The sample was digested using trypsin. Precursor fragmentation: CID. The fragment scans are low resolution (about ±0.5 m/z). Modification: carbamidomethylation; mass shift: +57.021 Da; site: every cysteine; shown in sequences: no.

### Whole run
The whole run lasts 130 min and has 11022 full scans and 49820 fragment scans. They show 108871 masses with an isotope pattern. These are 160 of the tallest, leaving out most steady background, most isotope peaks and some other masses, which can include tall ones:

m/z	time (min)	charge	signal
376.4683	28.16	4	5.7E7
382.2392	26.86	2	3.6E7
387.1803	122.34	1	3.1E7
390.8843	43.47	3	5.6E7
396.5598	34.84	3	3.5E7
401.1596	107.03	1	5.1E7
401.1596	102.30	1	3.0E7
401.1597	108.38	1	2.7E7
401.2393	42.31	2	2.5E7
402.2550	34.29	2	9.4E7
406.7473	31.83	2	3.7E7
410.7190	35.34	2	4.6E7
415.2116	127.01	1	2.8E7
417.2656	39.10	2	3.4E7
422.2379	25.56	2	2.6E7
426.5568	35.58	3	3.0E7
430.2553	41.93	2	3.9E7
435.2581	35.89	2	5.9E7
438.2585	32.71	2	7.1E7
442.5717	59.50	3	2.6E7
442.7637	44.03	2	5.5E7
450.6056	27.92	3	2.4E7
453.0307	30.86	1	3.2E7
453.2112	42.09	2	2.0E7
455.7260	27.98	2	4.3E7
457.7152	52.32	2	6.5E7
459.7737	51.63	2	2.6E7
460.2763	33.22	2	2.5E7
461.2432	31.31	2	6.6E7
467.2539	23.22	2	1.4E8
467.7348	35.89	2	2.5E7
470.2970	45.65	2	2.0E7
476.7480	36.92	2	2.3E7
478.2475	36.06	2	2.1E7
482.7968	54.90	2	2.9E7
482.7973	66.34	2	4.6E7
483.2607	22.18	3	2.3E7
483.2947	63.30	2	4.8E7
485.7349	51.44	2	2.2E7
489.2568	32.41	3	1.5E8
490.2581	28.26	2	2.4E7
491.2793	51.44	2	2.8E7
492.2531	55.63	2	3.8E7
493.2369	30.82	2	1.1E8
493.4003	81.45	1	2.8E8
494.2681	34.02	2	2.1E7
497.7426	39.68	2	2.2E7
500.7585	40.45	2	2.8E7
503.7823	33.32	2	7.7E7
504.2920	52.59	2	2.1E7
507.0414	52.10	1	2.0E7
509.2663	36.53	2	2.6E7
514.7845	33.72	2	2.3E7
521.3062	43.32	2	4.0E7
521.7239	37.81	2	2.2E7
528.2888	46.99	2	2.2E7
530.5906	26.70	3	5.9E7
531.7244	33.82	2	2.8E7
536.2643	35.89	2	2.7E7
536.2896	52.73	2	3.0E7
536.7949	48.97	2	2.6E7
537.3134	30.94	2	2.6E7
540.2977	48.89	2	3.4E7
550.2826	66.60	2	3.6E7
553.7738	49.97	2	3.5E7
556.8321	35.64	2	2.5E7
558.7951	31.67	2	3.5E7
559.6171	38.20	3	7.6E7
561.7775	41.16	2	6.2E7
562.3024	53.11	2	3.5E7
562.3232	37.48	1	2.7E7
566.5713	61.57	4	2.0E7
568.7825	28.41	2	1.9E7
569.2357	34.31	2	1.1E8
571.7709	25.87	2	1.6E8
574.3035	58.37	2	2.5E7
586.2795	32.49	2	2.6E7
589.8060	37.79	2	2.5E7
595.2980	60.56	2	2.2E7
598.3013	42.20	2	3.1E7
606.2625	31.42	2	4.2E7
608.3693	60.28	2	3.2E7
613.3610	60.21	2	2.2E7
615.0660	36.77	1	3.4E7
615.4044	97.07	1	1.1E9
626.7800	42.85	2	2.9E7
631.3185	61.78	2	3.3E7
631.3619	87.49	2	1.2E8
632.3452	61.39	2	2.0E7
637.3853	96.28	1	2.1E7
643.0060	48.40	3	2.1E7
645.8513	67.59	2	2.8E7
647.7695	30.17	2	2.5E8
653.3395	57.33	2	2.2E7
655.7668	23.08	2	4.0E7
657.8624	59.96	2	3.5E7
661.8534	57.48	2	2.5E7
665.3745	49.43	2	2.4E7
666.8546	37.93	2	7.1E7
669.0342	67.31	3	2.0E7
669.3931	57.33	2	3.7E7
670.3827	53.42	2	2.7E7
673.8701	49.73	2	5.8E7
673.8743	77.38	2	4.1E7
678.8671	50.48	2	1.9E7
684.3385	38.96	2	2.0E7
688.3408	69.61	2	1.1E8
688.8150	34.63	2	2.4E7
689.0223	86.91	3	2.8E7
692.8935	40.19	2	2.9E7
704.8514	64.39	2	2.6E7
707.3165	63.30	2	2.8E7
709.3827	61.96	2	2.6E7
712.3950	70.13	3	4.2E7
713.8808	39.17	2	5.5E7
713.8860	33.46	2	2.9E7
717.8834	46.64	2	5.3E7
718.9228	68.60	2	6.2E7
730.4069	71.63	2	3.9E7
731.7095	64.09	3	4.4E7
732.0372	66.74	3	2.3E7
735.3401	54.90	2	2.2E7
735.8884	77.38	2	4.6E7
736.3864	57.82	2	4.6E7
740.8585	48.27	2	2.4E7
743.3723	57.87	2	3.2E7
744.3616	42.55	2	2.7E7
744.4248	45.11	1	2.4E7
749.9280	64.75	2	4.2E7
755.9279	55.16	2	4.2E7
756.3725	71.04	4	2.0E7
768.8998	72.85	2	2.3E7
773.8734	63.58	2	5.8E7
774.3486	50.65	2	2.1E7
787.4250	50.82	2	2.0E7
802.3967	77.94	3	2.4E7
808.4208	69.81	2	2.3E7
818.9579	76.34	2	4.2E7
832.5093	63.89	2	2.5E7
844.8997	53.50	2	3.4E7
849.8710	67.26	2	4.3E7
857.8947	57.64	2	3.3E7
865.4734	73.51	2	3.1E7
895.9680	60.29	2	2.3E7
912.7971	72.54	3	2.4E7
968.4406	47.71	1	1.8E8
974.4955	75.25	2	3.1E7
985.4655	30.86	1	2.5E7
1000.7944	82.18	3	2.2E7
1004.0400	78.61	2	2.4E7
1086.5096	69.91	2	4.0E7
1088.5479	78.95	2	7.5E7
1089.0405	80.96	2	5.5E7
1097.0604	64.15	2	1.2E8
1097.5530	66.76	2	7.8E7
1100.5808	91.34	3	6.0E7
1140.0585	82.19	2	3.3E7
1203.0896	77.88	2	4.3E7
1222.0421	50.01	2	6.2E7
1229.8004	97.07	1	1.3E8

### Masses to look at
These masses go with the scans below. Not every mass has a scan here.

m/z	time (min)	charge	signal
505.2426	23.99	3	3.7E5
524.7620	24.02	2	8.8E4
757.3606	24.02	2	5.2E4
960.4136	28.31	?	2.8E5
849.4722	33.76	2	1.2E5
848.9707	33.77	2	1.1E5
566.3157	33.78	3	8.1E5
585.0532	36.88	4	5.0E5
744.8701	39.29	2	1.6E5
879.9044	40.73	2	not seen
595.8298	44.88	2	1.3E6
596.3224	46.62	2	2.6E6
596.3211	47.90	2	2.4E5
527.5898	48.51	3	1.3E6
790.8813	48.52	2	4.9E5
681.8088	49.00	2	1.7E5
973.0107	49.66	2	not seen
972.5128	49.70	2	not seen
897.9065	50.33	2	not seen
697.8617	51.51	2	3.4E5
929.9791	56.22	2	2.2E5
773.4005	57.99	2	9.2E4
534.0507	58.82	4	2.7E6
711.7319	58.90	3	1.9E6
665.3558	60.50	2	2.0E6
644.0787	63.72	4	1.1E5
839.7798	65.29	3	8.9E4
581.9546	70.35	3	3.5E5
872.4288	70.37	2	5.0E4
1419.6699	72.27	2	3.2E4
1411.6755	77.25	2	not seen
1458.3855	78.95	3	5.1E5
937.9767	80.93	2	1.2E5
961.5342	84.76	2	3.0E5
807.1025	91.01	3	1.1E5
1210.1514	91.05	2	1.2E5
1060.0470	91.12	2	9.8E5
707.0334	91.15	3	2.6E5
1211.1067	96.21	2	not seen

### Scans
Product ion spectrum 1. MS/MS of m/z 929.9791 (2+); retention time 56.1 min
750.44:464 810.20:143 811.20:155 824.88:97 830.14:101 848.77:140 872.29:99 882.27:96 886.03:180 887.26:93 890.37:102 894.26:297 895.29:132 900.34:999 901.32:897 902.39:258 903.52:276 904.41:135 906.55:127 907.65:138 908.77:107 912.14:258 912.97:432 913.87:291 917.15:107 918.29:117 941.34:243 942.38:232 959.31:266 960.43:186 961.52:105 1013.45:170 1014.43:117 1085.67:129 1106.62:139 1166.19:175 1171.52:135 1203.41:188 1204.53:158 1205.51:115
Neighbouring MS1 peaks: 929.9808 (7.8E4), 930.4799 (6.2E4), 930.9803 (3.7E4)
Best candidate: EASIADTSALPQLSGVGSR [60%]; something unlisted [40%]
Matched peaks: {"y9": 900.34, "y10": 1013.45, "y12": 1171.52, "b10": 959.31, "b10-18": 941.34, "b10 iso1": 960.43, "y10 iso1": 1014.43}

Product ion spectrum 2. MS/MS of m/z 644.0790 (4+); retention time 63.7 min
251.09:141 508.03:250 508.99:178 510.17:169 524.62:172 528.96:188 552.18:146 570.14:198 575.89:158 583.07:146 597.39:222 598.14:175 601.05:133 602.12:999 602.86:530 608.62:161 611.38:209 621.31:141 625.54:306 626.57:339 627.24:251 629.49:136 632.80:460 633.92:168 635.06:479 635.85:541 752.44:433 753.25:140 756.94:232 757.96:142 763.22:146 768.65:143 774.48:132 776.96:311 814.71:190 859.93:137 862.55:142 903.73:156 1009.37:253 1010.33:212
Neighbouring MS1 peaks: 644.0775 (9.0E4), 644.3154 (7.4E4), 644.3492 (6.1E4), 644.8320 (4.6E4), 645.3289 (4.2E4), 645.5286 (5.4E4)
Best candidate: APHPPNHVIGHLEGDFSFIVFDK [99%]
Matched peaks: {"y4": 508.03, "y5": 621.31, "y15^2": 862.55, "y16^3": 608.62, "y20^3": 756.94, "b12^2": 635.85, "b16^2": 859.93, "b17^2": 903.73, "b17^3": 602.86, "y6 or y13-18^2": 768.65}

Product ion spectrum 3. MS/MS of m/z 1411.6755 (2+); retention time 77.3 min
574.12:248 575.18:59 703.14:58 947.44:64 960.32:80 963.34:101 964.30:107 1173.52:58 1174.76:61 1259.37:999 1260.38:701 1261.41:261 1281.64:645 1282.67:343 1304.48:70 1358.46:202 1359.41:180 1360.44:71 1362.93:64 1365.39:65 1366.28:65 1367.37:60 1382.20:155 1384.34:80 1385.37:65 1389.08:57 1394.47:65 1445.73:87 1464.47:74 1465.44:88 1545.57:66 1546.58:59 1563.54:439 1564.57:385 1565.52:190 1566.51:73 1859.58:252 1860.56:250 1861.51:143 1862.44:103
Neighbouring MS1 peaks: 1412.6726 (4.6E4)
Best candidate: LFPCLFGQPSSMVVPSDSEGLPSDQK [90%]
Matched peaks: {"y5": 574.12, "y9": 960.32, "y12": 1259.37, "y13": 1358.46, "y18": 1859.58, "y24^2": 1281.64, "b8": 963.34, "b12": 1365.39, "b13": 1464.47, "b14": 1563.54, "b14-18": 1545.57, "y5 iso1": 575.18, "y12 iso1": 1260.38, "y13 iso1": 1359.41, "b12 iso1": 1366.28, "b14 iso1": 1564.57, "y18 iso1": 1860.56}

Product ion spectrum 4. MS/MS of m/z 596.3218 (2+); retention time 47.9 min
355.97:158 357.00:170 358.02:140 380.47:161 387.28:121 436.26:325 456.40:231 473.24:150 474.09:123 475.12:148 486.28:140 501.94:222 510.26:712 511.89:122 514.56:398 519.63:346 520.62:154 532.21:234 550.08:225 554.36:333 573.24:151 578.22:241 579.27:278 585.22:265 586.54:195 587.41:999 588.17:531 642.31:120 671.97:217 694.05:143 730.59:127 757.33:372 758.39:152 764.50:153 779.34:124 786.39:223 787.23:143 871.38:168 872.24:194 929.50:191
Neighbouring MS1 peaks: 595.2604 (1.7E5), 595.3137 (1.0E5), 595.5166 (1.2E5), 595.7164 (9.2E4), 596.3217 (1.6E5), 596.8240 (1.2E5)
Best candidate: FDTAN[+0.9840]GVVLVR [99%]
Matched peaks: {"y3": 387.28, "y4": 486.28, "y5": 585.22, "y6": 642.31, "y7": 757.33, "y9": 929.50, "b5": 550.08, "b5-18": 532.21, "parent-18^2": 587.41, "y7 iso1": 758.39}

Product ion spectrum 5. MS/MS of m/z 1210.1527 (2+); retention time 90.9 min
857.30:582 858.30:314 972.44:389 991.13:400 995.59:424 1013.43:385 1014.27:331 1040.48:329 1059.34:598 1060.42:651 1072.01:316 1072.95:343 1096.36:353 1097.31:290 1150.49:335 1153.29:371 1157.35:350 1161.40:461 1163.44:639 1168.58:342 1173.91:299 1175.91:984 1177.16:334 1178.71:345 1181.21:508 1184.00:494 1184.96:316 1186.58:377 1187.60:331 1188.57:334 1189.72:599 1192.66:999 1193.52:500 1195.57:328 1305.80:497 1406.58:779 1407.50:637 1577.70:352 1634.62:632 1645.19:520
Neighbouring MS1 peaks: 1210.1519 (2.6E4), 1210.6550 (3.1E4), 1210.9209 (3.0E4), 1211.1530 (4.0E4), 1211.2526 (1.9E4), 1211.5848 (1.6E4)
Best candidate: AGVLVGTGMGGLTVFSDGVQALIEK [90%]
Matched peaks: {"y8": 857.30, "y9": 972.44, "y10": 1059.34, "y12": 1305.80, "y13": 1406.58, "b12": 1013.43, "y8 iso1": 858.30, "y13 iso1": 1407.50}

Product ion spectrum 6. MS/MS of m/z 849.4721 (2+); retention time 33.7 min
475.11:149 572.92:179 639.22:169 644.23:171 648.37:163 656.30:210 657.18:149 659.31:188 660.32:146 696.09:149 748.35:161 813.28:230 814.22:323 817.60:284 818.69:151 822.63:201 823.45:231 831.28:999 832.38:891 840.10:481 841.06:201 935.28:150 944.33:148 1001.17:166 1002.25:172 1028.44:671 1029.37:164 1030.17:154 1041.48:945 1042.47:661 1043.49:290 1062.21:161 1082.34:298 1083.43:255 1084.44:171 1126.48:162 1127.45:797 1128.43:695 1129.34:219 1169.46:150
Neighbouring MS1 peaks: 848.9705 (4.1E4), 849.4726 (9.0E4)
Best candidate: KALTNQPVSVAIEGGGR isolated at M+1 [85%]; something unlisted [15%]
Matched peaks: {"y5": 475.11, "y7": 659.31, "y10": 944.33, "y11": 1041.48, "y12": 1169.46, "b6": 656.30, "b6-17": 639.22, "parent-18^2": 840.10, "y11 iso1": 1042.47}

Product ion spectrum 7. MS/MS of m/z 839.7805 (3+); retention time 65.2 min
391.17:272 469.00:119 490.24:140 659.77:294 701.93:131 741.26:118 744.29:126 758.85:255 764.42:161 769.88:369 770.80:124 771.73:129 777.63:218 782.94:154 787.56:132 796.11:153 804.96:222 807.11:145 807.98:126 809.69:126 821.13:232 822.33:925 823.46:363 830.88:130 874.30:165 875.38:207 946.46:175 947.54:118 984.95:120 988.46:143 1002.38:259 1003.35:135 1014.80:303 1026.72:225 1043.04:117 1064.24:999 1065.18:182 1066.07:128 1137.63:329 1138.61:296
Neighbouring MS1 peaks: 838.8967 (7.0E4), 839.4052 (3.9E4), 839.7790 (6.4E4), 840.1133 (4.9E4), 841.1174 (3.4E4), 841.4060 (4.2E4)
Best candidate: VKVYPEGSNEAVEIGAGDLVVFPK [90%]
Matched peaks: {"y3": 391.17, "y8": 874.30, "y10": 1002.38, "b13^2": 701.93, "b14^2": 758.85, "b16^2": 822.33, "b21^2": 1064.24, "b22^2": 1137.63, "a9": 946.46, "y4 or b4": 490.24, "y20^2 or b20^2": 1014.80, "y10 iso1": 1003.35}

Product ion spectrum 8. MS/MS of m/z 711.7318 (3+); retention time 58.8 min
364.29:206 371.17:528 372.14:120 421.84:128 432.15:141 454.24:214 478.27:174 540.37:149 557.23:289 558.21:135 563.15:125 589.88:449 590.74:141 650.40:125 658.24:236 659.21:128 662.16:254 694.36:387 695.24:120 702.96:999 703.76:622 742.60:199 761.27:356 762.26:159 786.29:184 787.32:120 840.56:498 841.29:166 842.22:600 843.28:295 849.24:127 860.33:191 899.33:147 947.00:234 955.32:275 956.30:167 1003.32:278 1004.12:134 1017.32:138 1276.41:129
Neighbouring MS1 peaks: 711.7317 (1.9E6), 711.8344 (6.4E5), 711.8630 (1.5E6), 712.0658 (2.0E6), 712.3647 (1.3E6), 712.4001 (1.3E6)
Best candidate: LQVLICDLEIVMRTSKSK [90%]
Matched peaks: {"y10^2": 589.88, "y14^2": 840.56, "y16^2": 947.00, "b4": 454.24, "b6^2": 364.29, "b7": 842.22, "b8": 955.32, "b8^2": 478.27, "y4-17": 432.15, "b7 iso1": 843.28, "b8 iso1": 956.30}

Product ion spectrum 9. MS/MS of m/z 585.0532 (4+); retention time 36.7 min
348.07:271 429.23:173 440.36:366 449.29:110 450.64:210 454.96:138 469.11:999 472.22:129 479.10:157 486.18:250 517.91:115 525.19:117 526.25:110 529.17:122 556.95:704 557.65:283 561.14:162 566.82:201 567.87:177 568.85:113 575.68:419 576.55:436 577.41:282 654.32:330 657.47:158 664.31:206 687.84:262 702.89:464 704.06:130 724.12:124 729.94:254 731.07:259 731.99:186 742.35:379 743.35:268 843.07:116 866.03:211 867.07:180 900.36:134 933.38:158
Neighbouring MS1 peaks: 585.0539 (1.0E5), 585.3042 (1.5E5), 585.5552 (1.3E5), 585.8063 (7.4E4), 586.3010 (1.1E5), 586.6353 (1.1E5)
Best candidate: [+42.0106]-AYAMKPTKPGLEEPQEQIHK [99%]
Matched peaks: {"y4": 525.19, "y5": 654.32, "y7^2": 440.36, "y12^2": 702.89, "y12^3": 469.11, "y15^2": 866.03, "y17^3": 664.31, "y19^3": 742.35, "b3": 348.07, "b4": 479.10, "b8": 933.38, "b13^2": 729.94}

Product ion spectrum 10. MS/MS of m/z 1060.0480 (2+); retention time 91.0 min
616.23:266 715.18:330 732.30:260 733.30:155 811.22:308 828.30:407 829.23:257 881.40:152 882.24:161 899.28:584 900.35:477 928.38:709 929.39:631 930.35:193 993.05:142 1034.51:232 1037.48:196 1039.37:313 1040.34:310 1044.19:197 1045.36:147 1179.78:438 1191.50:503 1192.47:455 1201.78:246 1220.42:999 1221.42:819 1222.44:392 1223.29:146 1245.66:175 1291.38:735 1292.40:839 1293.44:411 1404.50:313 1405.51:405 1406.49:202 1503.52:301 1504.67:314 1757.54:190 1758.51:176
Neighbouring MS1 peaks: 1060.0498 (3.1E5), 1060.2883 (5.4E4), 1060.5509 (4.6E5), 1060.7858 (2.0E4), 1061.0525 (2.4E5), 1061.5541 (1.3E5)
Best candidate: DWTNVVIAYEPVWAIGTGK [75%]; DWTNVVLAYEPVWAIGTGK [15%]
The sequence fits with Ile and with Leu.
Matched peaks for the first candidate: {"y7": 732.30, "y9": 928.38, "y11": 1220.42, "y12": 1291.38, "y13": 1404.50, "y14": 1503.52, "b5": 616.23, "b6": 715.18, "b7": 828.30, "b8": 899.28, "b10": 1191.50, "b15": 1757.54, "b7-17": 811.22, "b8-18": 881.40, "b8-17": 882.24, "b9-18": 1044.19, "y7 iso1": 733.30, "b7 iso1": 829.23, "b10 iso1": 1192.47, "y11 iso1": 1221.42, "y14 iso1": 1504.67, "b15 iso1": 1758.51}

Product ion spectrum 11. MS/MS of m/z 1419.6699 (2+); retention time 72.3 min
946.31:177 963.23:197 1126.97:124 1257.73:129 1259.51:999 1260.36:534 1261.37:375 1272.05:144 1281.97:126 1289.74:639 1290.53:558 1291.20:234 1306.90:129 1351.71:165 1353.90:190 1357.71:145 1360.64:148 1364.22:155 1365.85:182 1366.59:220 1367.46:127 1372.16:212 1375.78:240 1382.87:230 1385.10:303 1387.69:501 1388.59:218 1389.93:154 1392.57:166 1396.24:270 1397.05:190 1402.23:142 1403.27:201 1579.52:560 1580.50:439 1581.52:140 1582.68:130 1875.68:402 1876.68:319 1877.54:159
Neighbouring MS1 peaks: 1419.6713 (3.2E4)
Against scan 3, this peptide measures about 15.99 Da heavier. Recurring here: that scan's b8 and y12. Shifted by that mass, divided by the ion's charge: scan 3's b14 to 1579.52, y18 to 1875.68, y24^2 to 1289.74.
Best candidate: LFPCLFGQPSSM[+15.9949]VVPSDSEGLPSDQK [60%]; something unlisted [40%]
Matched peaks: {"y12": 1259.51, "y18": 1875.68, "y24^2": 1289.74, "b8": 963.23, "b14": 1579.52, "b8-17": 946.31, "y12 iso1": 1260.36, "b14 iso1": 1580.50, "y18 iso1": 1876.68}

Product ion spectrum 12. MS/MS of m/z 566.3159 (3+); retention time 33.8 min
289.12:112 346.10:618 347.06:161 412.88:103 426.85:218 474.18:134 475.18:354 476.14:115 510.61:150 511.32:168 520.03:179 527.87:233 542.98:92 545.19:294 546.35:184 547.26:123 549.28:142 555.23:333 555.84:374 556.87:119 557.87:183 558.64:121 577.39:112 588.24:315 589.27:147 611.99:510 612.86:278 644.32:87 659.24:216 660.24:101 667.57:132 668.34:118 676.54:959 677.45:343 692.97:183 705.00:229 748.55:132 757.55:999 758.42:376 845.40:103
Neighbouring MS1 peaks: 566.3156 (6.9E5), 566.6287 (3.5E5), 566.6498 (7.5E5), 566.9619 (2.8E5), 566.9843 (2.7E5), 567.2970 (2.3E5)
Best candidate: KALTNQPVSVAIEGGGR [99%]
Matched peaks: {"y3": 289.12, "y4": 346.10, "y5": 475.18, "y6": 588.24, "y7": 659.24, "y9": 845.40, "y14^2": 692.97, "b8^2": 426.85, "b10^2": 520.03, "b11^2": 555.23, "b12^2": 611.99, "b13^2": 676.54, "b14^2": 705.00, "y5 iso1": 476.14, "y6 iso1": 589.27, "y7 iso1": 660.24}

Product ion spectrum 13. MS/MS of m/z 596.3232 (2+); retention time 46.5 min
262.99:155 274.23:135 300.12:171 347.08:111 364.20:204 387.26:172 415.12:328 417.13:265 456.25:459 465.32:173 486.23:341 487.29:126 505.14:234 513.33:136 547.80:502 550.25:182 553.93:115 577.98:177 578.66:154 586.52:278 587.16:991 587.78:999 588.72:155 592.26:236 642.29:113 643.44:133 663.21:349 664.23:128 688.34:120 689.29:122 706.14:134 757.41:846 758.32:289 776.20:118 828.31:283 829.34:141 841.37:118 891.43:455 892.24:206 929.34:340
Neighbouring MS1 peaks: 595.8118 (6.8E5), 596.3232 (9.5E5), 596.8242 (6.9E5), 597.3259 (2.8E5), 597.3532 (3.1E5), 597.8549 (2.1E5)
The same precursor as scan 4. The peaks in common include that scan's b5, y3, y4, y6, y7 and y9.
Best candidate: FDTAN[+0.9840]GVVLVR [95%]
Matched peaks: {"y2": 274.23, "y3": 387.26, "y4": 486.23, "y6": 642.29, "y7": 757.41, "y8": 828.31, "y8^2": 415.12, "y9": 929.34, "y9^2": 465.32, "b2": 262.99, "b3": 364.20, "b5": 550.25, "b7": 706.14, "b4-18": 417.13, "b7-18": 688.34, "b7-17": 689.29, "parent-18^2": 587.16, "y4 iso1": 487.29, "y7 iso1": 758.32, "y8 iso1": 829.34}

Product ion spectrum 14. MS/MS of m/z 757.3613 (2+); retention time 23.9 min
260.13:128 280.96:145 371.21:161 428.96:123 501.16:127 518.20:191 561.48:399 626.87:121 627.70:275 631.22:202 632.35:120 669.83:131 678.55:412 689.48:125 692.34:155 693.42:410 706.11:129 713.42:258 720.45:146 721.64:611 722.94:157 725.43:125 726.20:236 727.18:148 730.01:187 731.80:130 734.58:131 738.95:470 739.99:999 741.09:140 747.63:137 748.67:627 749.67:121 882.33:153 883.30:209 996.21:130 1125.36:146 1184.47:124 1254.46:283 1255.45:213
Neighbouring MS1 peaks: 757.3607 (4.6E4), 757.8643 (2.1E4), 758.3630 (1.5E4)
Best candidate: ASTDQENHIEEIK [99%]
Matched peaks: {"y2": 260.13, "y4": 518.20, "y5": 631.22, "y7": 882.33, "y11^2": 678.55, "y12^2": 721.64, "b8": 883.30, "b9": 996.21, "b10": 1125.36, "y3-18": 371.21, "y4-17": 501.16, "y10^2 or b11^2": 627.70, "y10 or b11": 1254.46, "parent-18^2": 748.67}

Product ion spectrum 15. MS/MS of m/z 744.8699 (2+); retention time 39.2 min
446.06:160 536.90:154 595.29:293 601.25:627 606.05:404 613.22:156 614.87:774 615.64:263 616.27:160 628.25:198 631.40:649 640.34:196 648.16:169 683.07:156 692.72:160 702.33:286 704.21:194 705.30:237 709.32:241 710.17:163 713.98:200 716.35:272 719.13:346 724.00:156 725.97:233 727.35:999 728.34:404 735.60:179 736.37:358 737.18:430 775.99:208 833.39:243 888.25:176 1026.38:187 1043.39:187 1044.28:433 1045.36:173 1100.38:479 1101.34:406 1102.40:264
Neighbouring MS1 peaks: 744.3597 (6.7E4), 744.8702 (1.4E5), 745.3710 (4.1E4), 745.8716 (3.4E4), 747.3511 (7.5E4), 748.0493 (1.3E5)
Best candidate: FLQGPETDPETVR [90%]
Matched peaks: {"y5": 601.25, "y6": 716.35, "y9": 1043.39, "y10": 1100.38, "y11^2": 614.87, "b4": 446.06, "b8": 888.25, "y9-17": 1026.38, "y10 iso1": 1101.34}

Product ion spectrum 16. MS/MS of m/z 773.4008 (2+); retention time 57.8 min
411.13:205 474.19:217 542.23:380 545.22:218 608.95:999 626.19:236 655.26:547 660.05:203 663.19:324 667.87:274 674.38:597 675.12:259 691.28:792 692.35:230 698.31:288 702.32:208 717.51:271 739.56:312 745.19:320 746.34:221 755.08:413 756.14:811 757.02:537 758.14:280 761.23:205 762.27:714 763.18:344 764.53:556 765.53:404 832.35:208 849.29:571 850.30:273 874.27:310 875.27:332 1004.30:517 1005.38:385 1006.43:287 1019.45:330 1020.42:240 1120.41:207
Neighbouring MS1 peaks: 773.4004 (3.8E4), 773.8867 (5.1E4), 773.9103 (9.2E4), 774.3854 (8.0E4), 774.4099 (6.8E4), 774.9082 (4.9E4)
Best candidate: unassigned

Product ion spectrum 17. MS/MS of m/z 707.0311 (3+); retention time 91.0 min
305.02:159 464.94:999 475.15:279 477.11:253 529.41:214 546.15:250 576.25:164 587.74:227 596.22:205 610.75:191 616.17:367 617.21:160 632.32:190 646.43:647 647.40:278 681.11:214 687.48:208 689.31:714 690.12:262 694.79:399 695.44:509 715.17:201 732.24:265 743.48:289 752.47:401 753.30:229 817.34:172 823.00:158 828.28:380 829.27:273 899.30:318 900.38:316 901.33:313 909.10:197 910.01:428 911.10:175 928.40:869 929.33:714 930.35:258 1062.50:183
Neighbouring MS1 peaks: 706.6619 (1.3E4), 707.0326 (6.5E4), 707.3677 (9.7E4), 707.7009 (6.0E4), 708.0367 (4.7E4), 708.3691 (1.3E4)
Best candidate: DWTNVVIAYEPVWAIGTGK [85%]; DWTNVVLAYEPVWAIGTGK [15%]
The sequence fits with Ile and with Leu.
Matched peaks for the first candidate: {"y3": 305.02, "y5": 475.15, "y6": 546.15, "y7": 732.24, "y9": 928.40, "y9^2": 464.94, "y10^2": 529.41, "y11^2": 610.75, "y12^2": 646.43, "y14^2": 752.47, "b5": 616.17, "b6": 715.17, "b7": 828.28, "b8": 899.30, "b9": 1062.50, "b10^2": 596.22, "b12^2": 694.79, "b14^2": 823.00, "y14-18^2": 743.48, "b5 iso1": 617.21}

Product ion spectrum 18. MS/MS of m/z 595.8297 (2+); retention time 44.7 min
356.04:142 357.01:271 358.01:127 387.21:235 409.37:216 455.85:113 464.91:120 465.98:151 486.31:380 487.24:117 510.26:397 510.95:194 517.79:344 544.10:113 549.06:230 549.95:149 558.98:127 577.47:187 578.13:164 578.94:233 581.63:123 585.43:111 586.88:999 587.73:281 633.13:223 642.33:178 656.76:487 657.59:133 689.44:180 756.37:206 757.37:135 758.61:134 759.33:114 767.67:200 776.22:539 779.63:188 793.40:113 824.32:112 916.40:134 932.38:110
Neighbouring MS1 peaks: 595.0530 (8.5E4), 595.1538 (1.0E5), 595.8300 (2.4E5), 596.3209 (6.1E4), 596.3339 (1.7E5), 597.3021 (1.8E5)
Relative to scan 4, this peptide measures about 0.98 Da lighter. The peaks in common include scan 4's y3, y4, y5 and y6.
Best candidate: FDTANGVVLVR [99%]
Matched peaks: {"y3": 387.21, "y4": 486.31, "y5": 585.43, "y6": 642.33, "y7": 756.37, "y9^2": 464.91, "b5": 549.06, "a6": 578.13, "parent-18^2": 586.88, "y4 iso1": 487.24}

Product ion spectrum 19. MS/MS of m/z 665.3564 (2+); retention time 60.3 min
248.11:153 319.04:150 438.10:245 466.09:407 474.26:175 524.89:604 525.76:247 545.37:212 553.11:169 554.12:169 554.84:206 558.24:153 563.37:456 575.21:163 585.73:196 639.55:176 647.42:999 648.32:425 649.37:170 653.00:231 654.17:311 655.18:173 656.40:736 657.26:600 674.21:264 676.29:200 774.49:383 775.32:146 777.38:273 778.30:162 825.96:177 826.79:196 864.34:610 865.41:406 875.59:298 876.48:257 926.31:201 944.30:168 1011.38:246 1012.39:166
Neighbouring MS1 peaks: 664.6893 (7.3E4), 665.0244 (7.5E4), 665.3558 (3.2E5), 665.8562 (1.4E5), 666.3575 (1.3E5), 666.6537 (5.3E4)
Best candidate: GFNFSTTTLLTK [99%]
Matched peaks: {"y2": 248.11, "y4": 474.26, "y5": 575.21, "y6": 676.29, "y7": 777.38, "y8": 864.34, "y9": 1011.38, "y10^2": 563.37, "b3": 319.04, "b4": 466.09, "b5": 553.11, "b6": 654.17, "y5-17": 558.24, "a4": 438.10, "parent-18^2": 656.40, "b6 iso1": 655.18, "y7 iso1": 778.30, "y8 iso1": 865.41, "y9 iso1": 1012.39}

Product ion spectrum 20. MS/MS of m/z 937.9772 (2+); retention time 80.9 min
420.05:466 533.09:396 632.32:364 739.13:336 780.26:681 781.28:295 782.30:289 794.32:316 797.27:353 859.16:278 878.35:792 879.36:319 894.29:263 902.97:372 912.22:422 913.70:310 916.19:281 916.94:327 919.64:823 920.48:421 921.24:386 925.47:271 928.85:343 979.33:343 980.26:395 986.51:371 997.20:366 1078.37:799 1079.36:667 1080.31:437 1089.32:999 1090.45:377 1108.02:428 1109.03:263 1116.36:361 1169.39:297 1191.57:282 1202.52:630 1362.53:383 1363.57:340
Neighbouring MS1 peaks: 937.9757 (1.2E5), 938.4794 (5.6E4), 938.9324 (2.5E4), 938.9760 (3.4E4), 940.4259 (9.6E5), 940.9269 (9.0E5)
Best candidate: GNVELGNITVDMVLGGMR [90%]
Matched peaks: {"y4": 420.05, "y5": 533.09, "y6": 632.32, "y8": 878.35, "y10": 1078.37, "y11": 1191.57, "y13": 1362.53, "b8": 797.27, "b8-17": 780.26, "parent-18^2": 928.85, "b8-17 iso1": 781.28, "y8 iso1": 879.36, "y10 iso1": 1079.36, "y13 iso1": 1363.57}

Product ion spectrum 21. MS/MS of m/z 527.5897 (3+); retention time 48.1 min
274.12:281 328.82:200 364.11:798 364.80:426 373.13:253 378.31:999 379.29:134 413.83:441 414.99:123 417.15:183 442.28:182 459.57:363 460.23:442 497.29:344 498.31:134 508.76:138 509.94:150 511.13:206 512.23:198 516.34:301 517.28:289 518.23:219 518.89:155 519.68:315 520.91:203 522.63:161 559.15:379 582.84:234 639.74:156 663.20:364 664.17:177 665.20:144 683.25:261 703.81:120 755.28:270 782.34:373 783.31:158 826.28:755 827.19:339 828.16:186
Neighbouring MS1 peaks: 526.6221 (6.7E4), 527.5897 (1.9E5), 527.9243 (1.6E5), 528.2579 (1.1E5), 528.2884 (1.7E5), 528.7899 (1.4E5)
Best candidate: RIECPVYDMIER [99%]
Matched peaks: {"y3": 417.15, "y5": 663.20, "y6": 826.28, "y6^2": 413.83, "b4": 559.15, "b5^2": 328.82, "b6": 755.28, "b6^2": 378.31, "b7^2": 460.23, "b10^2": 639.74, "b9^2 or y9-18^2": 582.84, "b11^2 or y11-18^2": 703.81, "y5 iso1": 664.17, "y6 iso1": 827.19}

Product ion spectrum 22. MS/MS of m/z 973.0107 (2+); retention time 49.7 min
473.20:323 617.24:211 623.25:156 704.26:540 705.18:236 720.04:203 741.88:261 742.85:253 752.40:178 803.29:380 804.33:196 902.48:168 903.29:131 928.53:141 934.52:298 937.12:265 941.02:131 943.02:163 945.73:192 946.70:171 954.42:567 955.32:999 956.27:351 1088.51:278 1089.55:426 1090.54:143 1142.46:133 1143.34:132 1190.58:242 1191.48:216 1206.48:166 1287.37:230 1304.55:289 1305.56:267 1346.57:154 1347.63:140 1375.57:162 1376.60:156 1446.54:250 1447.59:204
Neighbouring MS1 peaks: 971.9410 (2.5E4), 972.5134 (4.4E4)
Best candidate: VQASIAAN[+0.9840]TWVVSGSPQTK [35%]; something unlisted [65%]
Matched peaks: {"y4": 473.20, "y6": 617.24, "y7": 704.26, "y8": 803.29, "y9": 902.48, "y10": 1088.51, "y12": 1304.55, "y13": 1375.57, "y14": 1446.54, "b11": 1142.46, "b7-18": 623.25, "y7 iso1": 705.18, "y8 iso1": 804.33, "y12 iso1": 1305.56, "y13 iso1": 1376.60, "y14 iso1": 1447.59}

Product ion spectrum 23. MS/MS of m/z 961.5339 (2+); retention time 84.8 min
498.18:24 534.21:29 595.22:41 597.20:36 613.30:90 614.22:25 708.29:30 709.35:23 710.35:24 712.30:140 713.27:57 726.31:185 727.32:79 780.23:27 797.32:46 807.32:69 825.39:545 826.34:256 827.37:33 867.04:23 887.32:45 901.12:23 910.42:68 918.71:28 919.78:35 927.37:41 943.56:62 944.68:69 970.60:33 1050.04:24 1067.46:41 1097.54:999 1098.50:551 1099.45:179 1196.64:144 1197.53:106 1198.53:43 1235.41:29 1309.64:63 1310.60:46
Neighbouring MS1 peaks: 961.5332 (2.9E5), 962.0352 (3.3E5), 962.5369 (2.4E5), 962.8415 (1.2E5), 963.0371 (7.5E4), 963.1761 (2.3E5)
Best candidate: AVIDDVLVPLNLDEIAGR [60%]; something unlisted [40%]
Matched peaks: {"y8": 887.32, "y10": 1097.54, "y11": 1196.64, "y12": 1309.64, "b6": 613.30, "b7": 726.31, "b8": 825.39, "b6-18": 595.22, "b7-18": 708.29, "b8-18": 807.32, "a8": 797.32, "b6 iso1": 614.22, "b7 iso1": 727.32, "b8 iso1": 826.34, "y10 iso1": 1098.50, "y11 iso1": 1197.53, "y12 iso1": 1310.60}

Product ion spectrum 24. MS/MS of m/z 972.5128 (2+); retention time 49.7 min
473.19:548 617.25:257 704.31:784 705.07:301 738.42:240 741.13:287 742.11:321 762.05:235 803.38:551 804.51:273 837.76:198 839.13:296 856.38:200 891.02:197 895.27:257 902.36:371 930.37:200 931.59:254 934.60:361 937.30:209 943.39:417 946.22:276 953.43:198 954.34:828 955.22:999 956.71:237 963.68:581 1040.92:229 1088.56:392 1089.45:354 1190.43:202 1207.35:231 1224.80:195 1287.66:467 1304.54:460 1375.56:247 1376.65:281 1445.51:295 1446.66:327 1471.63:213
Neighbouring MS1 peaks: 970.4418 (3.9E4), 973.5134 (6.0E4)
Best candidate: VQASIAANTWVVSGSPQTK [90%]
Matched peaks: {"y4": 473.19, "y6": 617.25, "y7": 704.31, "y8": 803.38, "y9": 902.36, "y10": 1088.56, "b9": 856.38, "b15": 1471.63, "b8-17": 738.42, "parent-18^2": 963.68, "y8 iso1": 804.51}

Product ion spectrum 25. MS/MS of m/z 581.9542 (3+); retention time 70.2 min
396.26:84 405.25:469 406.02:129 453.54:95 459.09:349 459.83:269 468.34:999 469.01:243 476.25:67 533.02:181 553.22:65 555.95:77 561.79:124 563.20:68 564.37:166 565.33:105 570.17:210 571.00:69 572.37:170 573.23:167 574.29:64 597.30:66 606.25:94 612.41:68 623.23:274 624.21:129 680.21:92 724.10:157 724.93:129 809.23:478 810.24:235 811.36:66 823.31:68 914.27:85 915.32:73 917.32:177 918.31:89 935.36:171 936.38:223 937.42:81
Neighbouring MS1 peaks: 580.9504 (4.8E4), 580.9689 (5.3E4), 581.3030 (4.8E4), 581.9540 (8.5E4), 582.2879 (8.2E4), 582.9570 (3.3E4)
Best candidate: RGFDFWPGTFGELSK [90%]
Matched peaks: {"y6": 680.21, "y9": 935.36, "y9^2": 468.34, "b5": 623.23, "b6": 809.23, "b6^2": 405.25, "b7^2": 453.54, "b10^2": 606.25, "y9-18": 917.32, "b10-18^2": 597.30, "y5 or b9^2": 533.02, "b5 iso1": 624.21, "b6 iso1": 810.24, "y9-18 iso1": 918.31}

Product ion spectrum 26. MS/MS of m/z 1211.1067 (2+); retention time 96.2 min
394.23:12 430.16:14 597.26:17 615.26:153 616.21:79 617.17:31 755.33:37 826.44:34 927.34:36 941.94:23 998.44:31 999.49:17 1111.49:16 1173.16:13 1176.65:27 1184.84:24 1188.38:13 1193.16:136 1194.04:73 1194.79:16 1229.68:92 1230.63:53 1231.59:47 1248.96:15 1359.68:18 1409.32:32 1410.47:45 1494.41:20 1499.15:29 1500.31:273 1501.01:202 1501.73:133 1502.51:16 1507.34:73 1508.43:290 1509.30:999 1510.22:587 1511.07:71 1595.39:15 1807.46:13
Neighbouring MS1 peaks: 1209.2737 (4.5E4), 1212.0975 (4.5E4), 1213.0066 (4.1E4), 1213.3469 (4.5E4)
Best candidate: ELVDDDEFFEALATAPVEAVIK [90%]
Matched peaks: {"y4": 430.16, "y7": 755.33, "y8": 826.44, "y9": 927.34, "y10": 998.44, "b13": 1494.41, "y10 iso1": 999.49}

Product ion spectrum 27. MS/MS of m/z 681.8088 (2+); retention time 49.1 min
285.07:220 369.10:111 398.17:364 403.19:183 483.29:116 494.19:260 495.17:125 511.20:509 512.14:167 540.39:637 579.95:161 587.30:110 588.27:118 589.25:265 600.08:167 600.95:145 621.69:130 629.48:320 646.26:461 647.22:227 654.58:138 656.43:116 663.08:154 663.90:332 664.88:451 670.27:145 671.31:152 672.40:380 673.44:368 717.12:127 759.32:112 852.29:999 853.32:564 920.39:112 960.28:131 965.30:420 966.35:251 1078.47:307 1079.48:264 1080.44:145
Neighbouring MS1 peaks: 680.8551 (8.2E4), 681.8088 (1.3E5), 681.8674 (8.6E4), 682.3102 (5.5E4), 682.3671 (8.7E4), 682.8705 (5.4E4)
Best candidate: ADQECIGWLDR [90%]
Matched peaks: {"y3": 403.19, "y4": 589.25, "y5": 646.26, "y6": 759.32, "b6": 717.12, "b8": 960.28, "parent-18^2": 672.40, "y5 iso1": 647.22}

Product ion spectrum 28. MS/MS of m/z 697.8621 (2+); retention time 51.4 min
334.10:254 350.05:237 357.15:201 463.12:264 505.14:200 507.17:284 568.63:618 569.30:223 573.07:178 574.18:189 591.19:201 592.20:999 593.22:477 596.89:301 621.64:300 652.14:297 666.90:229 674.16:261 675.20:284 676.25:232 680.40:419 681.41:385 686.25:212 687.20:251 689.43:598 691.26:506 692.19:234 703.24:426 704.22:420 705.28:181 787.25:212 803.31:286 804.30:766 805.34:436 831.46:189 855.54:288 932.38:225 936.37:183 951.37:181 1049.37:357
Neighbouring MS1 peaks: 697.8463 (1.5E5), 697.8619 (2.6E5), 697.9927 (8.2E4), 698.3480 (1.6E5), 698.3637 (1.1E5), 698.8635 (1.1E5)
Best candidate: LGADSFLVSTDAAK [90%]
Matched peaks: {"y5": 505.14, "y6": 592.20, "y7": 691.26, "y8": 804.30, "y9": 951.37, "b4": 357.15, "b6": 591.19, "b8": 803.31, "b6-18": 573.07, "b7-18": 686.25, "y6-18 or b6-17": 574.18, "y6 iso1": 593.22, "y7 iso1": 692.19, "y8 iso1": 805.34}

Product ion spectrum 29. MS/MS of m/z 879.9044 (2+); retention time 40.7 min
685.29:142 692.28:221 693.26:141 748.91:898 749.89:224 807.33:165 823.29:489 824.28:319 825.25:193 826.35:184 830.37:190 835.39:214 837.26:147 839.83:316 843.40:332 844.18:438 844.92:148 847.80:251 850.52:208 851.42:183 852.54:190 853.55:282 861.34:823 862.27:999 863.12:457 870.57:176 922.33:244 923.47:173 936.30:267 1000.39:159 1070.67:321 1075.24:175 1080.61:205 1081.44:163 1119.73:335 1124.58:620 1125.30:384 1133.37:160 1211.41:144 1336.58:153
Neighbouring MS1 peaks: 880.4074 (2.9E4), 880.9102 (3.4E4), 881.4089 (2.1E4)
Best candidate: VYCN[+0.9840]GELVMTTGGTQK [80%]; something unlisted [20%]
Matched peaks: {"y7": 692.28, "y8": 823.29, "y9": 922.33, "y13": 1336.58, "y14^2": 748.91, "y15^2": 830.37, "b7": 837.26, "b8": 936.30, "y8 iso1": 824.28, "y9 iso1": 923.47}

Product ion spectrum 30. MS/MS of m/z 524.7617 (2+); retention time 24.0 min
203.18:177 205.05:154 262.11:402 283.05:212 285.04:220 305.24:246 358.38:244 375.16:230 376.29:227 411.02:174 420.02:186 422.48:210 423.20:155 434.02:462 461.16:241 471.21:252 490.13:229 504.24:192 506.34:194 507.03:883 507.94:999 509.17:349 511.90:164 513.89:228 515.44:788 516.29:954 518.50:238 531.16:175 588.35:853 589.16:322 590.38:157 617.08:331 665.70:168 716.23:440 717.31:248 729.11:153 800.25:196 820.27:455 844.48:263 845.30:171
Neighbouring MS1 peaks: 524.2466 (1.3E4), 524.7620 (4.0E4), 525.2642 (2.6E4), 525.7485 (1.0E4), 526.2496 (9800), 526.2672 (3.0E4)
Best candidate: GFGAQGGVAER [99%]
Matched peaks: {"y3": 375.16, "y5": 531.16, "y6": 588.35, "y7": 716.23, "y9": 844.48, "b2": 205.05, "b3": 262.11, "b5": 461.16, "a4": 305.24, "parent-18^2": 515.44, "y6 iso1": 589.16, "y7 iso1": 717.31, "y9 iso1": 845.30}

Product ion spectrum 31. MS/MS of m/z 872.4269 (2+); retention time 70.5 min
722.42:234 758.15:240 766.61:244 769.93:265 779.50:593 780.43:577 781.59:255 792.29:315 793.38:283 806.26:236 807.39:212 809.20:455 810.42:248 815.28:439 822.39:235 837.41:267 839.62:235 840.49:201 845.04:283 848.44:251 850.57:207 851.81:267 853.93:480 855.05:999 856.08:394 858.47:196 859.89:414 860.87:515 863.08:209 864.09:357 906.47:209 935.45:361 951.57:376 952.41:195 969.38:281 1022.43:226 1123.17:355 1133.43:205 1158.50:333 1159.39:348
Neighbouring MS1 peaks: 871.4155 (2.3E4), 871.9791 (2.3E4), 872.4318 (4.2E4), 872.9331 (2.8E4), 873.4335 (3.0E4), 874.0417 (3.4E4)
Best candidate: RGFDFWPGTFGELSK [60%]; something unlisted [40%]
Matched peaks: {"y9": 935.45, "b6": 809.20, "b7": 906.47, "b6-17": 792.29}

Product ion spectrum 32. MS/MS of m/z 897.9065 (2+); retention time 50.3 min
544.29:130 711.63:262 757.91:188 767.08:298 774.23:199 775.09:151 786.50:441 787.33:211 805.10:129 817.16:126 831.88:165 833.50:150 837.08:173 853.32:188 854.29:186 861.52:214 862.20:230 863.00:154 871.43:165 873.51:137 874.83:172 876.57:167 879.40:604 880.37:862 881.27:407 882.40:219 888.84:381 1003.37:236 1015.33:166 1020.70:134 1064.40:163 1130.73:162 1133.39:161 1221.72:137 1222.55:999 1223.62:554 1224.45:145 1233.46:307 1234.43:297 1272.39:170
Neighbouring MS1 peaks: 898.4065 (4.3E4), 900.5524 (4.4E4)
Best candidate: FDQ[+0.9840]GLTESQMIEHMK [25%]; FDQGLTESQ[+0.9840]MIEHMK [10%]; something unlisted [65%]
The fragments leave the site open.
Matched peaks for the first candidate: {"y8": 1003.37, "y10": 1233.46, "y13^2": 767.08, "b8": 879.40, "b7-18": 774.23, "b8-17": 862.20, "y4 or b5-18": 544.29, "parent-18^2": 888.84}

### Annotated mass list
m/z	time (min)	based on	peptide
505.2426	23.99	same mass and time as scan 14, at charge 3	ASTDQENHIEEIK
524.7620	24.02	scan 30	GFGAQGGVAER
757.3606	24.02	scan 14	ASTDQENHIEEIK
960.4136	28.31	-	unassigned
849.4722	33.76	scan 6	KALTNQPVSVAIEGGGR isolated at M+1
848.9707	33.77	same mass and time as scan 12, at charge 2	KALTNQPVSVAIEGGGR
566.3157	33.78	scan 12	KALTNQPVSVAIEGGGR
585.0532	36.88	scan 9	[+42.0106]-AYAMKPTKPGLEEPQEQIHK
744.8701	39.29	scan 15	FLQGPETDPETVR
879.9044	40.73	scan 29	VYCN[+0.9840]GELVMTTGGTQK (uncertain)
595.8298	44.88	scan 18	FDTANGVVLVR
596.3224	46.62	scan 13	FDTAN[+0.9840]GVVLVR
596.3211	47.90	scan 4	FDTAN[+0.9840]GVVLVR
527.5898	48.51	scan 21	RIECPVYDMIER
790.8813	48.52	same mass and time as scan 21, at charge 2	RIECPVYDMIER
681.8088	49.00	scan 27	ADQECIGWLDR
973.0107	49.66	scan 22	VQASIAAN[+0.9840]TWVVSGSPQTK (only a guess)
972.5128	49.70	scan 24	VQASIAANTWVVSGSPQTK
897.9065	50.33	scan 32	FDQ[+0.9840]GLTESQMIEHMK (only a guess)
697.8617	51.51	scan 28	LGADSFLVSTDAAK
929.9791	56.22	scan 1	EASIADTSALPQLSGVGSR (uncertain)
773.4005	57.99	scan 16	unassigned
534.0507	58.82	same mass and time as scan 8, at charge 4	LQVLICDLEIVMRTSKSK
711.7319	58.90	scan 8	LQVLICDLEIVMRTSKSK
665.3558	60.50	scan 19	GFNFSTTTLLTK
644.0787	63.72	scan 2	APHPPNHVIGHLEGDFSFIVFDK
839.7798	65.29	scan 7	VKVYPEGSNEAVEIGAGDLVVFPK
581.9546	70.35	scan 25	RGFDFWPGTFGELSK
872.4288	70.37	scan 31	RGFDFWPGTFGELSK (uncertain)
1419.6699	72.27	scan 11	LFPCLFGQPSSM[+15.9949]VVPSDSEGLPSDQK (uncertain)
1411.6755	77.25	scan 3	LFPCLFGQPSSMVVPSDSEGLPSDQK
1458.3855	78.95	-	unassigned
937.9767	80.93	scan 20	GNVELGNITVDMVLGGMR
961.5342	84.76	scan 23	AVIDDVLVPLNLDEIAGR (uncertain)
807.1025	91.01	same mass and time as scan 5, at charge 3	AGVLVGTGMGGLTVFSDGVQALIEK
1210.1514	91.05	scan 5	AGVLVGTGMGGLTVFSDGVQALIEK
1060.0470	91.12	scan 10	DWTNVVIAYEPVWAIGTGK (I or L uncertain)
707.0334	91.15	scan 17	DWTNVVIAYEPVWAIGTGK
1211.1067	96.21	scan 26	ELVDDDEFFEALATAPVEAVIK